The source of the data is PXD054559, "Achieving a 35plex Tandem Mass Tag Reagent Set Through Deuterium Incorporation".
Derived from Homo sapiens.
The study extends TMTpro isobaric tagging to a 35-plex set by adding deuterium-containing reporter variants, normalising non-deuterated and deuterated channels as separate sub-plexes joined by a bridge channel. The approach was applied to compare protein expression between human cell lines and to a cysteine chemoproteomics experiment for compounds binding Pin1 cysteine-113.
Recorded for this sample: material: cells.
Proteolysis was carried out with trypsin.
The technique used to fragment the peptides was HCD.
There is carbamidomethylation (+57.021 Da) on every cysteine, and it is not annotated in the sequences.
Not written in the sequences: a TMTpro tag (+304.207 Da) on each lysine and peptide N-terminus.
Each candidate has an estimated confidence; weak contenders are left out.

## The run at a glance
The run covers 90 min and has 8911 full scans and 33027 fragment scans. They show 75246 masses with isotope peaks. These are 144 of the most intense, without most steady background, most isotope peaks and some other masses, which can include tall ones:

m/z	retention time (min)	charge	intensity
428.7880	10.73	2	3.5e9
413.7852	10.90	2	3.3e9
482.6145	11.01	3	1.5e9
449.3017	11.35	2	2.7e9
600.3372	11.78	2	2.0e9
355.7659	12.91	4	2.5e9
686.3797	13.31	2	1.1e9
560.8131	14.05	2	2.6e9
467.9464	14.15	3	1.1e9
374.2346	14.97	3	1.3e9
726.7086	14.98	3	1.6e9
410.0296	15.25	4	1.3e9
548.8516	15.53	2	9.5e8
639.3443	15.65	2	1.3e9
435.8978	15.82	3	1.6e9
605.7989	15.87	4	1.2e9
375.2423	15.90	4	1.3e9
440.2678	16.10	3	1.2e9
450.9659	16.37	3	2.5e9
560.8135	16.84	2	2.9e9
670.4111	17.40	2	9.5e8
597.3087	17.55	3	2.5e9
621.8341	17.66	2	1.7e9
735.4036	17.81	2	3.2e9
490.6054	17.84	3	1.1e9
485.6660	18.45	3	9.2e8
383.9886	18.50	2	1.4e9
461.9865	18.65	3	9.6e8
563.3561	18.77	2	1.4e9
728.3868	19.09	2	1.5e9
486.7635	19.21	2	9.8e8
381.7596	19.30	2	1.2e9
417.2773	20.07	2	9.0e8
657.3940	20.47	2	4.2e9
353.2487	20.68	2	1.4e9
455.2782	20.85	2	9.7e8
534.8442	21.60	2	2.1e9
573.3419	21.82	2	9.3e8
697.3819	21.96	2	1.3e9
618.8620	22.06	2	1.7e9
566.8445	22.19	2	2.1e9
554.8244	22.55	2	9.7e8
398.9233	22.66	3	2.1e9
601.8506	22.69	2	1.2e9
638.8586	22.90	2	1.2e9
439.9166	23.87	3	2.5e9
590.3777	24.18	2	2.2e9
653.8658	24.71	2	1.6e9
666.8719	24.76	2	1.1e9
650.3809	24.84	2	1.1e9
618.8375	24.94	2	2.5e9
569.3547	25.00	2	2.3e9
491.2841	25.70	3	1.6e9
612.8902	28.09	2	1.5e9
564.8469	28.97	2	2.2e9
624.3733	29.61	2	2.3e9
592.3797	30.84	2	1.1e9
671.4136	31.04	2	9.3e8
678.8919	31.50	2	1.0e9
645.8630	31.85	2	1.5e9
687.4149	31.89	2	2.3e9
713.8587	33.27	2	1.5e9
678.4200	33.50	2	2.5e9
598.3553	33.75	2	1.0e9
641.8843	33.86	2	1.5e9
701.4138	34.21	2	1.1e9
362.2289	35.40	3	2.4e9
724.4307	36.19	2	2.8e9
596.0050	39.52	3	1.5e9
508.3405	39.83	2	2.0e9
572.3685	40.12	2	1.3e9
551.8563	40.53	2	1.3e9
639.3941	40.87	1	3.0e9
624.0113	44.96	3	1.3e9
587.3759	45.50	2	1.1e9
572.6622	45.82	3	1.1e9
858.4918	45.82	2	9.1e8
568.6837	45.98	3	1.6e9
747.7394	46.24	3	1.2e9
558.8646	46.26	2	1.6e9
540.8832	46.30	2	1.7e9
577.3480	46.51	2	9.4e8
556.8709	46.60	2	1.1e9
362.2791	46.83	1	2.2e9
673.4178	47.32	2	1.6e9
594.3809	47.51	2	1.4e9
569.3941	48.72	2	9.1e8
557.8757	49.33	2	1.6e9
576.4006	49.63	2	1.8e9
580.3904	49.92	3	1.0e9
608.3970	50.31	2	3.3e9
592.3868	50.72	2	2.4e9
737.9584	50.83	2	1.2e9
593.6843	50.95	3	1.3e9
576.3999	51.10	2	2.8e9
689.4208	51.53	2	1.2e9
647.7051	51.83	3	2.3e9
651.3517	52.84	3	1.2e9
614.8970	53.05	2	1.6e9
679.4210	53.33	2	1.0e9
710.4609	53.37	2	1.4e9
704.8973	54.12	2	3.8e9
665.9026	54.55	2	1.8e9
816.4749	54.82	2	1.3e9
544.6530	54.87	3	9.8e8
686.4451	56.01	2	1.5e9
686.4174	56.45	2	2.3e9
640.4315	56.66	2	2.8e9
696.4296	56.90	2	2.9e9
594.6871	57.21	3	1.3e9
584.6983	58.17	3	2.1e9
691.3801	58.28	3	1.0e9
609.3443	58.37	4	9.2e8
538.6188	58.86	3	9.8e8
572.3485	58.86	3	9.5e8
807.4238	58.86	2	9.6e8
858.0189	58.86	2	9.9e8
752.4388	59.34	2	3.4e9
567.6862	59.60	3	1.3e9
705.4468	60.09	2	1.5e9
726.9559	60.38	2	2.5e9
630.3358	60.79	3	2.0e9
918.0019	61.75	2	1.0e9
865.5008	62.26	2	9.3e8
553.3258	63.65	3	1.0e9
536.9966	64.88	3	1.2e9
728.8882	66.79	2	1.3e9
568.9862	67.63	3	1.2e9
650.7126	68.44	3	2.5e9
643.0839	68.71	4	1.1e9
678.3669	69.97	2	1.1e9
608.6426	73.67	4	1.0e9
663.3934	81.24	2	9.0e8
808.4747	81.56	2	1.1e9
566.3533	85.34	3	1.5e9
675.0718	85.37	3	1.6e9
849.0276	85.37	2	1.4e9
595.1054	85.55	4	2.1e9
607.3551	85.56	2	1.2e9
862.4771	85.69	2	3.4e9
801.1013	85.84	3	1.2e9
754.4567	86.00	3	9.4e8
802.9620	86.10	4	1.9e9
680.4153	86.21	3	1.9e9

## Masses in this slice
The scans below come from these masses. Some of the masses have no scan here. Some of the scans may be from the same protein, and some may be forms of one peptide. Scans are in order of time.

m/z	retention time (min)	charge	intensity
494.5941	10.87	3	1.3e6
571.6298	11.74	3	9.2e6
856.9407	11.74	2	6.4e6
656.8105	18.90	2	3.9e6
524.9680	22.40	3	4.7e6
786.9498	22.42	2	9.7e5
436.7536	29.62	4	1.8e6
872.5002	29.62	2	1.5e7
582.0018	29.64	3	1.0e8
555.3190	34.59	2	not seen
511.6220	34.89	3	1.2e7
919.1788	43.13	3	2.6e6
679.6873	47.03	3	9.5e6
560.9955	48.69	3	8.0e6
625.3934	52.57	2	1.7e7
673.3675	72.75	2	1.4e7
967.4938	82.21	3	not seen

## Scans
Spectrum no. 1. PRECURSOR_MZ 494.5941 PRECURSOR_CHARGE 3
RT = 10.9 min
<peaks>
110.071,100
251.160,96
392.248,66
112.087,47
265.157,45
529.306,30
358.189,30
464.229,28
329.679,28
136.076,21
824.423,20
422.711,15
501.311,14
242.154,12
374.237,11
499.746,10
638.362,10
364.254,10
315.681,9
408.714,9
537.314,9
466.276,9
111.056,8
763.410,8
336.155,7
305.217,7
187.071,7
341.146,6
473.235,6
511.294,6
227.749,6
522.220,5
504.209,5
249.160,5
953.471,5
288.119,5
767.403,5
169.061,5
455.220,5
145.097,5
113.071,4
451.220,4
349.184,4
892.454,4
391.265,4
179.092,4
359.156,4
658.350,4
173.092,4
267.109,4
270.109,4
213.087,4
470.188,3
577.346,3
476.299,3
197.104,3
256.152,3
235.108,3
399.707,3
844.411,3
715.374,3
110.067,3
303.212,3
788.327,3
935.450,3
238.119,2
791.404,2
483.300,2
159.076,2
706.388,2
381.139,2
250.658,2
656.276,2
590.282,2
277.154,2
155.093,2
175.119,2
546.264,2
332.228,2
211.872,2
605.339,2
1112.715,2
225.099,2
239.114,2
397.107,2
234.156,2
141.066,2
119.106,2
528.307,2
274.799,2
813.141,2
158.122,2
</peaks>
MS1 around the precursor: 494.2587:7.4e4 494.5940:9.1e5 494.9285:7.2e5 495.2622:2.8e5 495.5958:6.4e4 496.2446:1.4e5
Top hit: no confident match

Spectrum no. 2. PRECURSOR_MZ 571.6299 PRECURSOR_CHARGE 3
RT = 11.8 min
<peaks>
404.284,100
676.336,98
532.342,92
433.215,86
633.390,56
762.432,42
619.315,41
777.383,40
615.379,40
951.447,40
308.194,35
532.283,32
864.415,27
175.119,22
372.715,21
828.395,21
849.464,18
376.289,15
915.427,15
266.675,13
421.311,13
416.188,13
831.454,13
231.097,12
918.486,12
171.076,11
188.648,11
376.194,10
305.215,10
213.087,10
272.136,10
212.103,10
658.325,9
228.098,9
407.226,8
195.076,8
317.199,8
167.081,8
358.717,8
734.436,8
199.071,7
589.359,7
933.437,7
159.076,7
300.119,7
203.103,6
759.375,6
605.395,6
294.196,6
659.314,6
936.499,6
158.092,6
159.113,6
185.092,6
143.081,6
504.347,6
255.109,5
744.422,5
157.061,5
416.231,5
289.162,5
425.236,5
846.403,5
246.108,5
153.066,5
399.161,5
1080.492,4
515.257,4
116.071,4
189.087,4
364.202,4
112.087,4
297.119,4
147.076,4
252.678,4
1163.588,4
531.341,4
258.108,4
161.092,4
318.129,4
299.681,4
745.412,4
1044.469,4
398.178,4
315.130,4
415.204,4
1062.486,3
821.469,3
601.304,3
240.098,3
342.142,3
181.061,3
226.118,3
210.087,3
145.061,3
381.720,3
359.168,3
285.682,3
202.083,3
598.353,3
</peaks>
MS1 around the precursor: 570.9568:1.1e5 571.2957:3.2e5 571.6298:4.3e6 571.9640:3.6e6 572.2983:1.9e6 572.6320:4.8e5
Top hit: VQTESSTGSVGSNR
Match probability: 0.99
Matched peaks: 175.119 = y(1); 289.162 = y(2); 376.194 = y(3); 433.215 = y(4); 532.283 = y(5); 619.315 = y(6); 676.336 = y(7); 777.383 = y(8); 864.415 = y(9); 951.447 = y(10); 1080.492 = y(11); 404.284 = b(1); 532.342 = b(2); 633.390 = b(3); 762.432 = b(4); 849.464 = b(5); 936.499 = b(6); 158.092 = y(1)-NH3; 272.136 = y(2)-NH3; 359.168 = y(3)-NH3; 415.204 = y(4)-H2O; 416.188 = y(4)-NH3; 515.257 = y(5)-NH3; 601.304 = y(6)-H2O; 658.325 = y(7)-H2O; 659.314 = y(7)-NH3; 759.375 = y(8)-H2O; 846.403 = y(9)-H2O; 933.437 = y(10)-H2O; 1062.486 = y(11)-H2O; 615.379 = b(3)-H2O; 744.422 = b(4)-H2O; 745.412 = b(4)-NH3; 831.454 = b(5)-H2O; 918.486 = b(6)-H2O; 1163.588 = b(9)-H2O; 376.289 = a(1); 504.347 = a(2); 605.395 = a(3); 734.436 = a(4); 821.469 = a(5); 145.061 = internal-GS; 159.076 = internal-TG; 161.092 = internal-ST-CO; 171.076 = internal-ST-H2O; 189.087 = internal-ST; 202.083 = internal-SN; 203.103 = internal-TE-CO; 213.087 = internal-TE-H2O; 228.098 = internal-STG-H2O; 231.097 = internal-TE; 246.108 = internal-STG; 300.119 = internal-TES-H2O; 318.129 = internal-TES; 112.087 = immonium R-NH3; 305.215 = intact tag

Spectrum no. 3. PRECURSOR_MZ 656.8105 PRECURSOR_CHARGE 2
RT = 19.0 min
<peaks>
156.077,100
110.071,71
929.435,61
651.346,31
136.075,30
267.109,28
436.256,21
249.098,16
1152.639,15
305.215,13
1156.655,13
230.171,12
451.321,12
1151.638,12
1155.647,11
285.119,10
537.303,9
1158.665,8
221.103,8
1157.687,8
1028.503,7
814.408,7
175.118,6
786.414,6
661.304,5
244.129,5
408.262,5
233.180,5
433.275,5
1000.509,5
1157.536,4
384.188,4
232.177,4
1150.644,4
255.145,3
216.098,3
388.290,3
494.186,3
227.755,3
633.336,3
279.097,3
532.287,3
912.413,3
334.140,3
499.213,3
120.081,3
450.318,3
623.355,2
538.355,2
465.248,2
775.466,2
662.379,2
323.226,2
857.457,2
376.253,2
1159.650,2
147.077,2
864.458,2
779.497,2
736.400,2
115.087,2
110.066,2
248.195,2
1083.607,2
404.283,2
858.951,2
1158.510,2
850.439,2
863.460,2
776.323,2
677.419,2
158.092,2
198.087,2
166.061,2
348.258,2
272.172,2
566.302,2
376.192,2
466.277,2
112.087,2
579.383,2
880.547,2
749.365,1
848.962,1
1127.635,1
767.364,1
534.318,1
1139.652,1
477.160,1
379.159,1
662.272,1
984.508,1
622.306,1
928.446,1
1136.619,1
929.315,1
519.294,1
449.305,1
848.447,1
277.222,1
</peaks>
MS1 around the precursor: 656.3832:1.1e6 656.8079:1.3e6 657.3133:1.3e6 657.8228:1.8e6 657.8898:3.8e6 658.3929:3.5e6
Top hit: MTNYDVEH
Match probability: 0.99
Matched peaks: 156.077 = y(1); 285.119 = y(2); 384.188 = y(3); 499.213 = y(4); 662.272 = y(5); 776.323 = y(6); 436.256 = b(1); 537.303 = b(2); 651.346 = b(3); 814.408 = b(4); 929.435 = b(5); 1028.503 = b(6); 1157.536 = b(7); 267.109 = y(2)-H2O; 519.294 = b(2)-H2O; 633.336 = b(3)-H2O; 912.413 = b(5)-NH3; 408.262 = a(1); 623.355 = a(3); 786.414 = a(4); 1000.509 = a(6); 198.087 = internal-TN-H2O; 216.098 = internal-TN; 279.097 = internal-YD; 379.159 = internal-TNY; 494.186 = internal-TNYD; 110.071 = immonium H; 136.075 = immonium Y; 305.215 = intact tag

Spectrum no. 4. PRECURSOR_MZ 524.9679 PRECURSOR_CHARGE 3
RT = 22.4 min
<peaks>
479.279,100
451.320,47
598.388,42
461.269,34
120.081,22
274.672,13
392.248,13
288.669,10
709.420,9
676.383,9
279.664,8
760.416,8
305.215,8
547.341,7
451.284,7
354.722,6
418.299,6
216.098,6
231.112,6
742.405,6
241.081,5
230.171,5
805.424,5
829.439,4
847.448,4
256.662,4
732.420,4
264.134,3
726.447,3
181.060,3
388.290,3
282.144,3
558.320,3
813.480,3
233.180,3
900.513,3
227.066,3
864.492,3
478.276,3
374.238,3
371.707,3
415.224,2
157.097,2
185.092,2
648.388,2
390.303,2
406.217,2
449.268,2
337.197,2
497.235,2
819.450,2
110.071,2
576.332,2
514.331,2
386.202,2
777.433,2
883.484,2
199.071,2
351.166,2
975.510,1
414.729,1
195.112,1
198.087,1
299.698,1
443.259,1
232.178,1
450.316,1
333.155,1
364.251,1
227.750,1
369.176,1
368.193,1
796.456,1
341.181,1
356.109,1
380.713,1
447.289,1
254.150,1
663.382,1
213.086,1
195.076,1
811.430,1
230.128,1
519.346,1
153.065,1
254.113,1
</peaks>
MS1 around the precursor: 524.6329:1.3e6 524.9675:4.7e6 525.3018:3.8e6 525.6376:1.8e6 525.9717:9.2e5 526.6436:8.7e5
Top hit: SSPPSSQFK
Match probability: 0.99
Matched peaks: 451.320 = y(1); 598.388 = y(2); 299.698 = y(2)^2; 726.447 = y(3); 813.480 = y(4); 900.513 = y(5); 392.248 = b(1); 479.279 = b(2); 576.332 = b(3); 760.416 = b(5); 847.448 = b(6); 975.510 = b(7); 709.420 = y(3)-NH3; 796.456 = y(4)-NH3; 883.484 = y(5)-NH3; 461.269 = b(2)-H2O; 558.320 = b(3)-H2O; 742.405 = b(5)-H2O; 829.439 = b(6)-H2O; 364.251 = a(1); 451.284 = a(2); 732.420 = a(5); 819.450 = a(6); 157.097 = internal-SP-CO; 185.092 = internal-SP; 195.112 = internal-PP; 198.087 = internal-SQ-H2O; 216.098 = internal-SQ; 264.134 = internal-SPP-H2O; 282.144 = internal-SPP; 369.176 = internal-SPPS; 497.235 = internal-PPSSQ; 120.081 = immonium F; 305.215 = intact tag

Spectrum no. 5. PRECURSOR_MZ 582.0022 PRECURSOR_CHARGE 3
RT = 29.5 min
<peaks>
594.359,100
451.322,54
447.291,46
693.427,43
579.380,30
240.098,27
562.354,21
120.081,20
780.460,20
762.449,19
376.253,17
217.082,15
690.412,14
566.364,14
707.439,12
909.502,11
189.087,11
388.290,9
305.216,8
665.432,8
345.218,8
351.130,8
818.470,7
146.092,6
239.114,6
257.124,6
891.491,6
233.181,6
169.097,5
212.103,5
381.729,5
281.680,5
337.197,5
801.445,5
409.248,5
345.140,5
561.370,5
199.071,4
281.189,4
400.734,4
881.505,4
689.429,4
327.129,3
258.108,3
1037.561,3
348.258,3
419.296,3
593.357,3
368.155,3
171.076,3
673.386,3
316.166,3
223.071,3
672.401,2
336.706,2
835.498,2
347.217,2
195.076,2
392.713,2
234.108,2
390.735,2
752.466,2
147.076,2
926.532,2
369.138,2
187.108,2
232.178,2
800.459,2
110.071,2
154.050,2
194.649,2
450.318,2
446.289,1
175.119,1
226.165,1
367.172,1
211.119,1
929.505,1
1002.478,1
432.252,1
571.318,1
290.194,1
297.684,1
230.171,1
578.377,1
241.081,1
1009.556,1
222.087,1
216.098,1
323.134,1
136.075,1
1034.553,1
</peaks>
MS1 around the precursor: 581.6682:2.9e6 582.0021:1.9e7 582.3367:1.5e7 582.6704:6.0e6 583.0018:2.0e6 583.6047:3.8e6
Top hit: AAFVSEQQQK
Match probability: 0.99
Matched peaks: 451.322 = y(1); 226.165 = y(1)^2; 579.380 = y(2); 290.194 = y(2)^2; 707.439 = y(3); 835.498 = y(4); 376.253 = b(1); 447.291 = b(2); 594.359 = b(3); 693.427 = b(4); 780.460 = b(5); 909.502 = b(6); 1037.561 = b(7); 561.370 = y(2)-H2O; 562.354 = y(2)-NH3; 281.680 = y(2)-NH3^2; 689.429 = y(3)-H2O; 690.412 = y(3)-NH3; 818.470 = y(4)-NH3; 1034.553 = y(6)-NH3; 762.449 = b(5)-H2O; 891.491 = b(6)-H2O; 348.258 = a(1); 419.296 = a(2); 566.364 = a(3); 665.432 = a(4); 752.466 = a(5); 881.505 = a(6); 169.097 = internal-VS-H2O; 187.108 = internal-VS; 189.087 = internal-SE-CO; 199.071 = internal-SE-H2O; 217.082 = internal-SE; 240.098 = internal-EQ-H2O; 257.124 = internal-QQ; 258.108 = internal-EQ; 327.129 = internal-SEQ-H2O; 345.140 = internal-SEQ; 120.081 = immonium F; 305.216 = intact tag

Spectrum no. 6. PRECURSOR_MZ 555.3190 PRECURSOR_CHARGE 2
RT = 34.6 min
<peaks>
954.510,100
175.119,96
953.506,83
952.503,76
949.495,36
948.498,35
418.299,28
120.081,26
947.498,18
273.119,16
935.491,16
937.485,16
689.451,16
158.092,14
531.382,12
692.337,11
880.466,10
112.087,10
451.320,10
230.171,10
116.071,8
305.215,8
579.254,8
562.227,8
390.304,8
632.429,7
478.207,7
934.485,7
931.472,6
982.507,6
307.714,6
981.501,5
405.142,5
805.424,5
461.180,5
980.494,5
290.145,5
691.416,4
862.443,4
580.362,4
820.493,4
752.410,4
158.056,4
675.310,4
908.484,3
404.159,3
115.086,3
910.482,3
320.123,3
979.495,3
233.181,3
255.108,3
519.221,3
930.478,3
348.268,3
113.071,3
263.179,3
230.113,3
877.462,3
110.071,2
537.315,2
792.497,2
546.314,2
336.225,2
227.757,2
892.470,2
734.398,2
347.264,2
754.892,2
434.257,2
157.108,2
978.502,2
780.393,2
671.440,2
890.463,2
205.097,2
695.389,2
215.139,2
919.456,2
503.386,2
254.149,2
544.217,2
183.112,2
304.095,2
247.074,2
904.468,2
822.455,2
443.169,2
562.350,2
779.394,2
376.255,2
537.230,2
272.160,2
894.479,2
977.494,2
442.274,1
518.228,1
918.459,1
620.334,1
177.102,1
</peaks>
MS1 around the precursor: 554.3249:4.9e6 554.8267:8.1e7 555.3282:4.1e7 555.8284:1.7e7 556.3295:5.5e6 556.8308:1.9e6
Top hit: LITGMDR
Match probability: 0.99
Matched peaks: 175.119 = y(1); 290.145 = y(2); 478.207 = y(4); 579.254 = y(5); 692.337 = y(6); 418.299 = b(1); 531.382 = b(2); 632.429 = b(3); 689.451 = b(4); 820.493 = b(5); 157.108 = y(1)-H2O; 158.092 = y(1)-NH3; 273.119 = y(2)-NH3; 404.159 = y(3)-NH3; 461.180 = y(4)-NH3; 562.227 = y(5)-NH3; 675.310 = y(6)-NH3; 671.440 = b(4)-H2O; 390.304 = a(1); 503.386 = a(2); 792.497 = a(5); 546.314 = p-H2O^2; 254.149 = internal-ITG-H2O; 272.160 = internal-ITG; 304.095 = internal-GMD; 405.142 = internal-TGMD; 112.087 = immonium R-NH3; 305.215 = intact tag

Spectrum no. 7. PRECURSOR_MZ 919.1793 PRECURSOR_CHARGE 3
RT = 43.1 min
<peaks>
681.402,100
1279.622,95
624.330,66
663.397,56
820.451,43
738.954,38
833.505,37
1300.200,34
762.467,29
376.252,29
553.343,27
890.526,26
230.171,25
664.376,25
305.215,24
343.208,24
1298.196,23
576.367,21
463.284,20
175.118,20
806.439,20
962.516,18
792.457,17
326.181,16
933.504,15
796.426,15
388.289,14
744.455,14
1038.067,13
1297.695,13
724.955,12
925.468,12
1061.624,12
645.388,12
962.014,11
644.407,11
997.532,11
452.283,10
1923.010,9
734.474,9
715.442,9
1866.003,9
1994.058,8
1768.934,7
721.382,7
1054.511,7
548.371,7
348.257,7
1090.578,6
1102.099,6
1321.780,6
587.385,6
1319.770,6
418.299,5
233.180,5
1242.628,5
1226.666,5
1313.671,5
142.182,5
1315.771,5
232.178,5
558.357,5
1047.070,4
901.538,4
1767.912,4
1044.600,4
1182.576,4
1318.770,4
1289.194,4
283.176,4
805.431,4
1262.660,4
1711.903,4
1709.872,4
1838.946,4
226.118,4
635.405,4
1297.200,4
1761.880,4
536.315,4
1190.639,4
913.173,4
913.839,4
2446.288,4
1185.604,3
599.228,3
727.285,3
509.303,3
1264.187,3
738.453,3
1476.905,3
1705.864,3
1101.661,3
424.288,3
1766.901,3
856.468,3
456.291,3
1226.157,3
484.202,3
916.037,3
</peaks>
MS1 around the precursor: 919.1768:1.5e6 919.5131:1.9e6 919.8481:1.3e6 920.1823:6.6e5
Top hit: ASLSVAGPGKPQEEDQPLPAR
Match probability: 0.99
Matched peaks: 175.118 = y(1); 343.208 = y(3); 456.291 = y(4); 553.343 = y(5); 681.402 = y(6); 796.426 = y(7); 925.468 = y(8); 1054.511 = y(9); 1182.576 = y(10); 1279.622 = y(11); 856.468 = y(12)^2; 1768.934 = y(13); 1866.003 = y(14); 933.504 = y(14)^2; 1923.010 = y(15); 962.014 = y(15)^2; 1994.058 = y(16); 997.532 = y(16)^2; 1047.070 = y(17)^2; 1090.578 = y(18)^2; 1190.639 = y(20)^2; 376.252 = b(1); 463.284 = b(2); 576.367 = b(3); 663.397 = b(4); 762.467 = b(5); 833.505 = b(6); 890.526 = b(7); 1044.600 = b(9); 1476.905 = b(10); 738.954 = b(10)^2; 916.037 = b(13)^2; 1038.067 = b(15)^2; 1102.099 = b(16)^2; 326.181 = y(3)-NH3; 536.315 = y(5)-NH3; 664.376 = y(6)-NH3; 558.357 = b(3)-H2O; 645.388 = b(4)-H2O; 744.455 = b(5)-H2O; 348.257 = a(1); 548.371 = a(3); 635.405 = a(4); 734.474 = a(5); 913.173 = p-H2O^3; 226.118 = internal-PQ; 484.202 = internal-PQEE; 587.385 = internal-PGK; 599.228 = internal-PQEED; 644.407 = internal-GPGK; 715.442 = internal-GKPQ; 727.285 = internal-PQEEDQ; 305.215 = intact tag; 962.516 = y(15)^2 iso1

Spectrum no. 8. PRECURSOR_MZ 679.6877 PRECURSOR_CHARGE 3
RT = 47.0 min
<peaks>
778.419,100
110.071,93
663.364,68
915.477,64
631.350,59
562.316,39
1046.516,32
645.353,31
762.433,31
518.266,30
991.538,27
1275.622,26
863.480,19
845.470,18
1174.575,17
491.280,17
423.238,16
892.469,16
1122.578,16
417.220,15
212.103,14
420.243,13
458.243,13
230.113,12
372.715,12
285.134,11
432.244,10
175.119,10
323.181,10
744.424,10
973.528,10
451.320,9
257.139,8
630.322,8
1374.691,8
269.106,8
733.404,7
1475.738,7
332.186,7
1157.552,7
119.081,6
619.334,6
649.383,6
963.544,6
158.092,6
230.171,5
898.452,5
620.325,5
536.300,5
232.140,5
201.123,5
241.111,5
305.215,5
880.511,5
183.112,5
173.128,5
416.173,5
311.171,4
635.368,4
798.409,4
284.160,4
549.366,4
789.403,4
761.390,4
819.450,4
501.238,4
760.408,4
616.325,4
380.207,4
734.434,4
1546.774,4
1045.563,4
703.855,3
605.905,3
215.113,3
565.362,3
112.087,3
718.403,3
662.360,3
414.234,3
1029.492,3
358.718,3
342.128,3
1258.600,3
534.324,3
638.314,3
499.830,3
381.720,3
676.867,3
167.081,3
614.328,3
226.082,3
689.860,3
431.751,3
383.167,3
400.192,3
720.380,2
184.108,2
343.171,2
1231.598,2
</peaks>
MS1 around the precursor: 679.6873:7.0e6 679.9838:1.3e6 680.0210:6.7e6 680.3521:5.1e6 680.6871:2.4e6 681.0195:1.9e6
Top hit: DAATVTQMHFLTGQGR
Match probability: 0.99
Matched peaks: 175.119 = y(1); 232.140 = y(2); 417.220 = y(4); 518.266 = y(5); 631.350 = y(6); 778.419 = y(7); 915.477 = y(8); 458.243 = y(8)^2; 1046.516 = y(9); 1174.575 = y(10); 1275.622 = y(11); 638.314 = y(11)^2; 1374.691 = y(12); 1475.738 = y(13); 1546.774 = y(14); 420.243 = b(1); 491.280 = b(2); 562.316 = b(3); 663.364 = b(4); 762.433 = b(5); 863.480 = b(6); 991.538 = b(7); 1122.578 = b(8); 630.322 = b(9)^2; 703.855 = b(10)^2; 158.092 = y(1)-NH3; 215.113 = y(2)-NH3; 343.171 = y(3)-NH3; 400.192 = y(4)-NH3; 501.238 = y(5)-NH3; 614.328 = y(6)-NH3; 761.390 = y(7)-NH3; 898.452 = y(8)-NH3; 1029.492 = y(9)-NH3; 1157.552 = y(10)-NH3; 1258.600 = y(11)-NH3; 645.353 = b(4)-H2O; 744.424 = b(5)-H2O; 845.470 = b(6)-H2O; 973.528 = b(7)-H2O; 534.324 = a(3); 635.368 = a(4); 734.434 = a(5); 963.544 = a(7); 173.128 = internal-TV-CO; 183.112 = internal-TV-H2O; 201.123 = internal-TV; 212.103 = internal-TQ-H2O; 230.113 = internal-TQ; 241.111 = internal-MH-CO; 257.139 = internal-HF-CO; 269.106 = internal-MH; 285.134 = internal-HF; 416.173 = internal-MHF; 110.071 = immonium H; 112.087 = immonium R-NH3; 305.215 = intact tag

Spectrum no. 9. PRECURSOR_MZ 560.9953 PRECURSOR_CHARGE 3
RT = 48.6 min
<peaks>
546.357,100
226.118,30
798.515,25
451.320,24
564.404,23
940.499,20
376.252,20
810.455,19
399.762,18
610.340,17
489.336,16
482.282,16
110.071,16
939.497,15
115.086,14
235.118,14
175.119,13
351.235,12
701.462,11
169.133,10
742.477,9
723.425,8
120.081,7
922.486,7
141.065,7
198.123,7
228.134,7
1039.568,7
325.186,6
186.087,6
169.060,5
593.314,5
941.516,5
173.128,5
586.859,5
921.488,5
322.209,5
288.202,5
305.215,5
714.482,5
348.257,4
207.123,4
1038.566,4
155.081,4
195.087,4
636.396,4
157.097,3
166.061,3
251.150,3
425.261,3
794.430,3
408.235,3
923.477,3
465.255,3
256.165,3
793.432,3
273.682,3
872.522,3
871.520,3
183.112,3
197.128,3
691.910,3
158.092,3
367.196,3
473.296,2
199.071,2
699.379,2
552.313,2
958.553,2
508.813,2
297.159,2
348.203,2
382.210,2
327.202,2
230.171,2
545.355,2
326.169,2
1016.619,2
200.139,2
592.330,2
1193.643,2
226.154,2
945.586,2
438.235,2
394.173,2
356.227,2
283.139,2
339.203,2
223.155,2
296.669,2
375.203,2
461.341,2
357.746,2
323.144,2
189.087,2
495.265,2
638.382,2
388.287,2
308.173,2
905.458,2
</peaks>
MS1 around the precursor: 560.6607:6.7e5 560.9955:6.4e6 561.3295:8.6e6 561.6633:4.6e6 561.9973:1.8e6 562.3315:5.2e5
Top hit: ALGPVESLQGHLR
Match probability: 0.99
Matched peaks: 175.119 = y(1); 288.202 = y(2); 425.261 = y(3); 482.282 = y(4); 610.340 = y(5); 723.425 = y(6); 810.455 = y(7); 939.497 = y(8); 1038.566 = y(9); 376.252 = b(1); 489.336 = b(2); 546.357 = b(3); 742.477 = b(5); 871.520 = b(6); 958.553 = b(7); 158.092 = y(1)-NH3; 408.235 = y(3)-NH3; 465.255 = y(4)-NH3; 593.314 = y(5)-NH3; 297.159 = y(5)-NH3^2; 793.432 = y(7)-NH3; 921.488 = y(8)-H2O; 348.257 = a(1); 461.341 = a(2); 714.482 = a(5); 155.081 = internal-GP; 169.133 = internal-PV-CO; 186.087 = internal-QG; 195.087 = internal-GH; 197.128 = internal-PV; 223.155 = internal-HL-CO; 251.150 = internal-HL; 308.173 = internal-GHL; 323.144 = internal-QGH; 326.169 = internal-PVE; 110.071 = immonium H; 305.215 = intact tag; 794.430 = y(7)-NH3 iso1; 872.522 = b(6) iso1

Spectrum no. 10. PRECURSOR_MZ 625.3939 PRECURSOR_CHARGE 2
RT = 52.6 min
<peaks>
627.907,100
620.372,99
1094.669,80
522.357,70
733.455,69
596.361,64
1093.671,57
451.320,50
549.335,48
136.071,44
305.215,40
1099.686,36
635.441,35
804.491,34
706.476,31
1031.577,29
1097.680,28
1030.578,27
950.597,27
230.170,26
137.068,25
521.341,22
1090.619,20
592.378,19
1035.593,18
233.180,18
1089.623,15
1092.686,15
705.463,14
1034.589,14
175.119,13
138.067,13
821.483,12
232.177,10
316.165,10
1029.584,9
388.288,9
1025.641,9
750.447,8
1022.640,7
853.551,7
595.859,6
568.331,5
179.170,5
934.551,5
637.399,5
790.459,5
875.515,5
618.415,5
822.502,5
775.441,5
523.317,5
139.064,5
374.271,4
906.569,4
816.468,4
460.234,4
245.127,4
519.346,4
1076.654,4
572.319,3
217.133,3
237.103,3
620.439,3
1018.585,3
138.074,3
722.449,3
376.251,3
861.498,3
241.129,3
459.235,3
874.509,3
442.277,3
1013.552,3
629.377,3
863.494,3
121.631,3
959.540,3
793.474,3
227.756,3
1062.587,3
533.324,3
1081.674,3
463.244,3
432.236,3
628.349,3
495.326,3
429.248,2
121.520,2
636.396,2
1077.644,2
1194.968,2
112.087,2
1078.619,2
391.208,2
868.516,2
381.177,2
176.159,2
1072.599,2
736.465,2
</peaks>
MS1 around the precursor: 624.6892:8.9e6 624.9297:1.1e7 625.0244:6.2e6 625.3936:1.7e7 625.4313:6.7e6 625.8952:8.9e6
Top hit: unassigned

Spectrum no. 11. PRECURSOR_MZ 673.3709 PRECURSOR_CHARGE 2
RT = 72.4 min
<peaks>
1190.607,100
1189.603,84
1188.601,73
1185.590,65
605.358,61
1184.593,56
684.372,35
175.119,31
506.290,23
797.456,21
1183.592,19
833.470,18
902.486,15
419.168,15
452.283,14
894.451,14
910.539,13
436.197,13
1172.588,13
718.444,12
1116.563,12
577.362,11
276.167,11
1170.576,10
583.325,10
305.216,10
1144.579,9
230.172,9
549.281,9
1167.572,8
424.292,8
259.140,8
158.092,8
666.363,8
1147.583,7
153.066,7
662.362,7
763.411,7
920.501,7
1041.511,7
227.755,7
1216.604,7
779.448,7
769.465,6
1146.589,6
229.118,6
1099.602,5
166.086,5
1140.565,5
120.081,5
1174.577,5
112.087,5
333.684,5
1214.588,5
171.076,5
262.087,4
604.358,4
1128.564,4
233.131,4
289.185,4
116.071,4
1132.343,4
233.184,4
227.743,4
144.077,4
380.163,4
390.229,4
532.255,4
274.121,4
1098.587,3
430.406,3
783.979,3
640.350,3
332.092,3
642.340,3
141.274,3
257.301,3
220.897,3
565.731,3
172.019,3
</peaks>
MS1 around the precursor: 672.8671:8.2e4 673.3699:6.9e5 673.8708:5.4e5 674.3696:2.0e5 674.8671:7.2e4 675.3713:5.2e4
Top hit: FMTILCTR
Match probability: 0.99
Matched peaks: 175.119 = y(1); 276.167 = y(2); 436.197 = y(3); 549.281 = y(4); 662.362 = y(5); 763.411 = y(6); 894.451 = y(7); 452.283 = b(1); 583.325 = b(2); 684.372 = b(3); 797.456 = b(4); 910.539 = b(5); 158.092 = y(1)-NH3; 259.140 = y(2)-NH3; 419.168 = y(3)-NH3; 532.255 = y(4)-NH3; 666.363 = b(3)-H2O; 779.448 = b(4)-H2O; 424.292 = a(1); 769.465 = a(4); 112.087 = immonium R-NH3; 120.081 = immonium F; 305.216 = intact tag

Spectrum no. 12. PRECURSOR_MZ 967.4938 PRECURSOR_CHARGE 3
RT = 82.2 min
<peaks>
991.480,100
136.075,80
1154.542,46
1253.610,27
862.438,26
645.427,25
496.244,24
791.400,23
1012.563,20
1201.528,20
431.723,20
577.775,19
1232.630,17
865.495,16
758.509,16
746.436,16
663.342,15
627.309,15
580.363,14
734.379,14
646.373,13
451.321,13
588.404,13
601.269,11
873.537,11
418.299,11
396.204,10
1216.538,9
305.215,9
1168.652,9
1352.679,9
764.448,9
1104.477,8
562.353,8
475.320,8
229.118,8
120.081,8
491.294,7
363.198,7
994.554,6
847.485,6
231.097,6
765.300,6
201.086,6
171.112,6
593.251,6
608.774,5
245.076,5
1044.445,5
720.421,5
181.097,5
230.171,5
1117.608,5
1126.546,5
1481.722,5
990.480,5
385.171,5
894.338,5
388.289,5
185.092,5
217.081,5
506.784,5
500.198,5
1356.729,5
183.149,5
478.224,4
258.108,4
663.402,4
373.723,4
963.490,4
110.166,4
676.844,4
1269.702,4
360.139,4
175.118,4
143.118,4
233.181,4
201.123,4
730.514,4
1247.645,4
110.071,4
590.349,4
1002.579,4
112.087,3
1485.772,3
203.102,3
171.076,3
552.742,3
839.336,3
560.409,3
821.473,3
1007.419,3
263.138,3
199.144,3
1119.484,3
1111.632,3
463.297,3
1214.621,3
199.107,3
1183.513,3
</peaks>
Top hit: no reliable match
Several fragments fit a peptide of similar m/z: LGLGIDEDDPTADDTSAAVTEEM[Oxidation]PPLEGDDDTSR (4+, m/z 967.70): 175.118 = y(1); 363.198 = y(3); 475.320 = b(2); 478.224 = y(4); 588.404 = b(3); 593.251 = y(5); 645.427 = b(4); 758.509 = b(5); 765.300 = y(7); 873.537 = b(6); 894.338 = y(8); 1002.579 = b(7); 1104.477 = y(10); 1117.608 = b(8); 1201.528 = y(11); 1232.630 = b(9)

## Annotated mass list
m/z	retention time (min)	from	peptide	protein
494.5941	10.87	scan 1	no label	-
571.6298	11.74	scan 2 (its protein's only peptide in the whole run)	VQTESSTGSVGSNR	PELO (rests on one peptide)
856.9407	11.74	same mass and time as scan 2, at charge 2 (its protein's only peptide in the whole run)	VQTESSTGSVGSNR	PELO (rests on one peptide)
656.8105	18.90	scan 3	MTNYDVEH	ANXA6
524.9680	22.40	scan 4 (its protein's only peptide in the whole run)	SSPPSSQFK	ATE1 (rests on one peptide)
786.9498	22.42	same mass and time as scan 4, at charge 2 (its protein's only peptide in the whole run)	SSPPSSQFK	ATE1 (rests on one peptide)
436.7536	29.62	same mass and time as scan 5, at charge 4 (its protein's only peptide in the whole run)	AAFVSEQQQK	ITGA3 (rests on one peptide)
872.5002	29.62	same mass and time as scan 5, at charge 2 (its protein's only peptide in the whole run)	AAFVSEQQQK	ITGA3 (rests on one peptide)
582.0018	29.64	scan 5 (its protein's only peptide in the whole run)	AAFVSEQQQK	ITGA3 (rests on one peptide)
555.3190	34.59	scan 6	LITGMDR	FKBP10
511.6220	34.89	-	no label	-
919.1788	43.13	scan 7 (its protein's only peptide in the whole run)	ASLSVAGPGKPQEEDQPLPAR	NEK4 (rests on one peptide)
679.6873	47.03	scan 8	DAATVTQMHFLTGQGR	LLGL1
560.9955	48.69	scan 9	ALGPVESLQGHLR	LLGL1
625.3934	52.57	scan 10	no label	-
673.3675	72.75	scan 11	FMTILCTR	ANXA6
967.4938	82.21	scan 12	no label	-

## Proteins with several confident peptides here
- Scans 3 and 11: 2 peptides of Annexin A6 (ANXA6, P08133). These scans cover residues 547-554 and 569-576 of its 673 residues.
- Scans 8 and 9: 2 peptides of Lethal(2) giant larvae protein homolog 1 (LLGL1, Q15334). These scans cover residues 74-89 and 194-206 of its 1064 residues.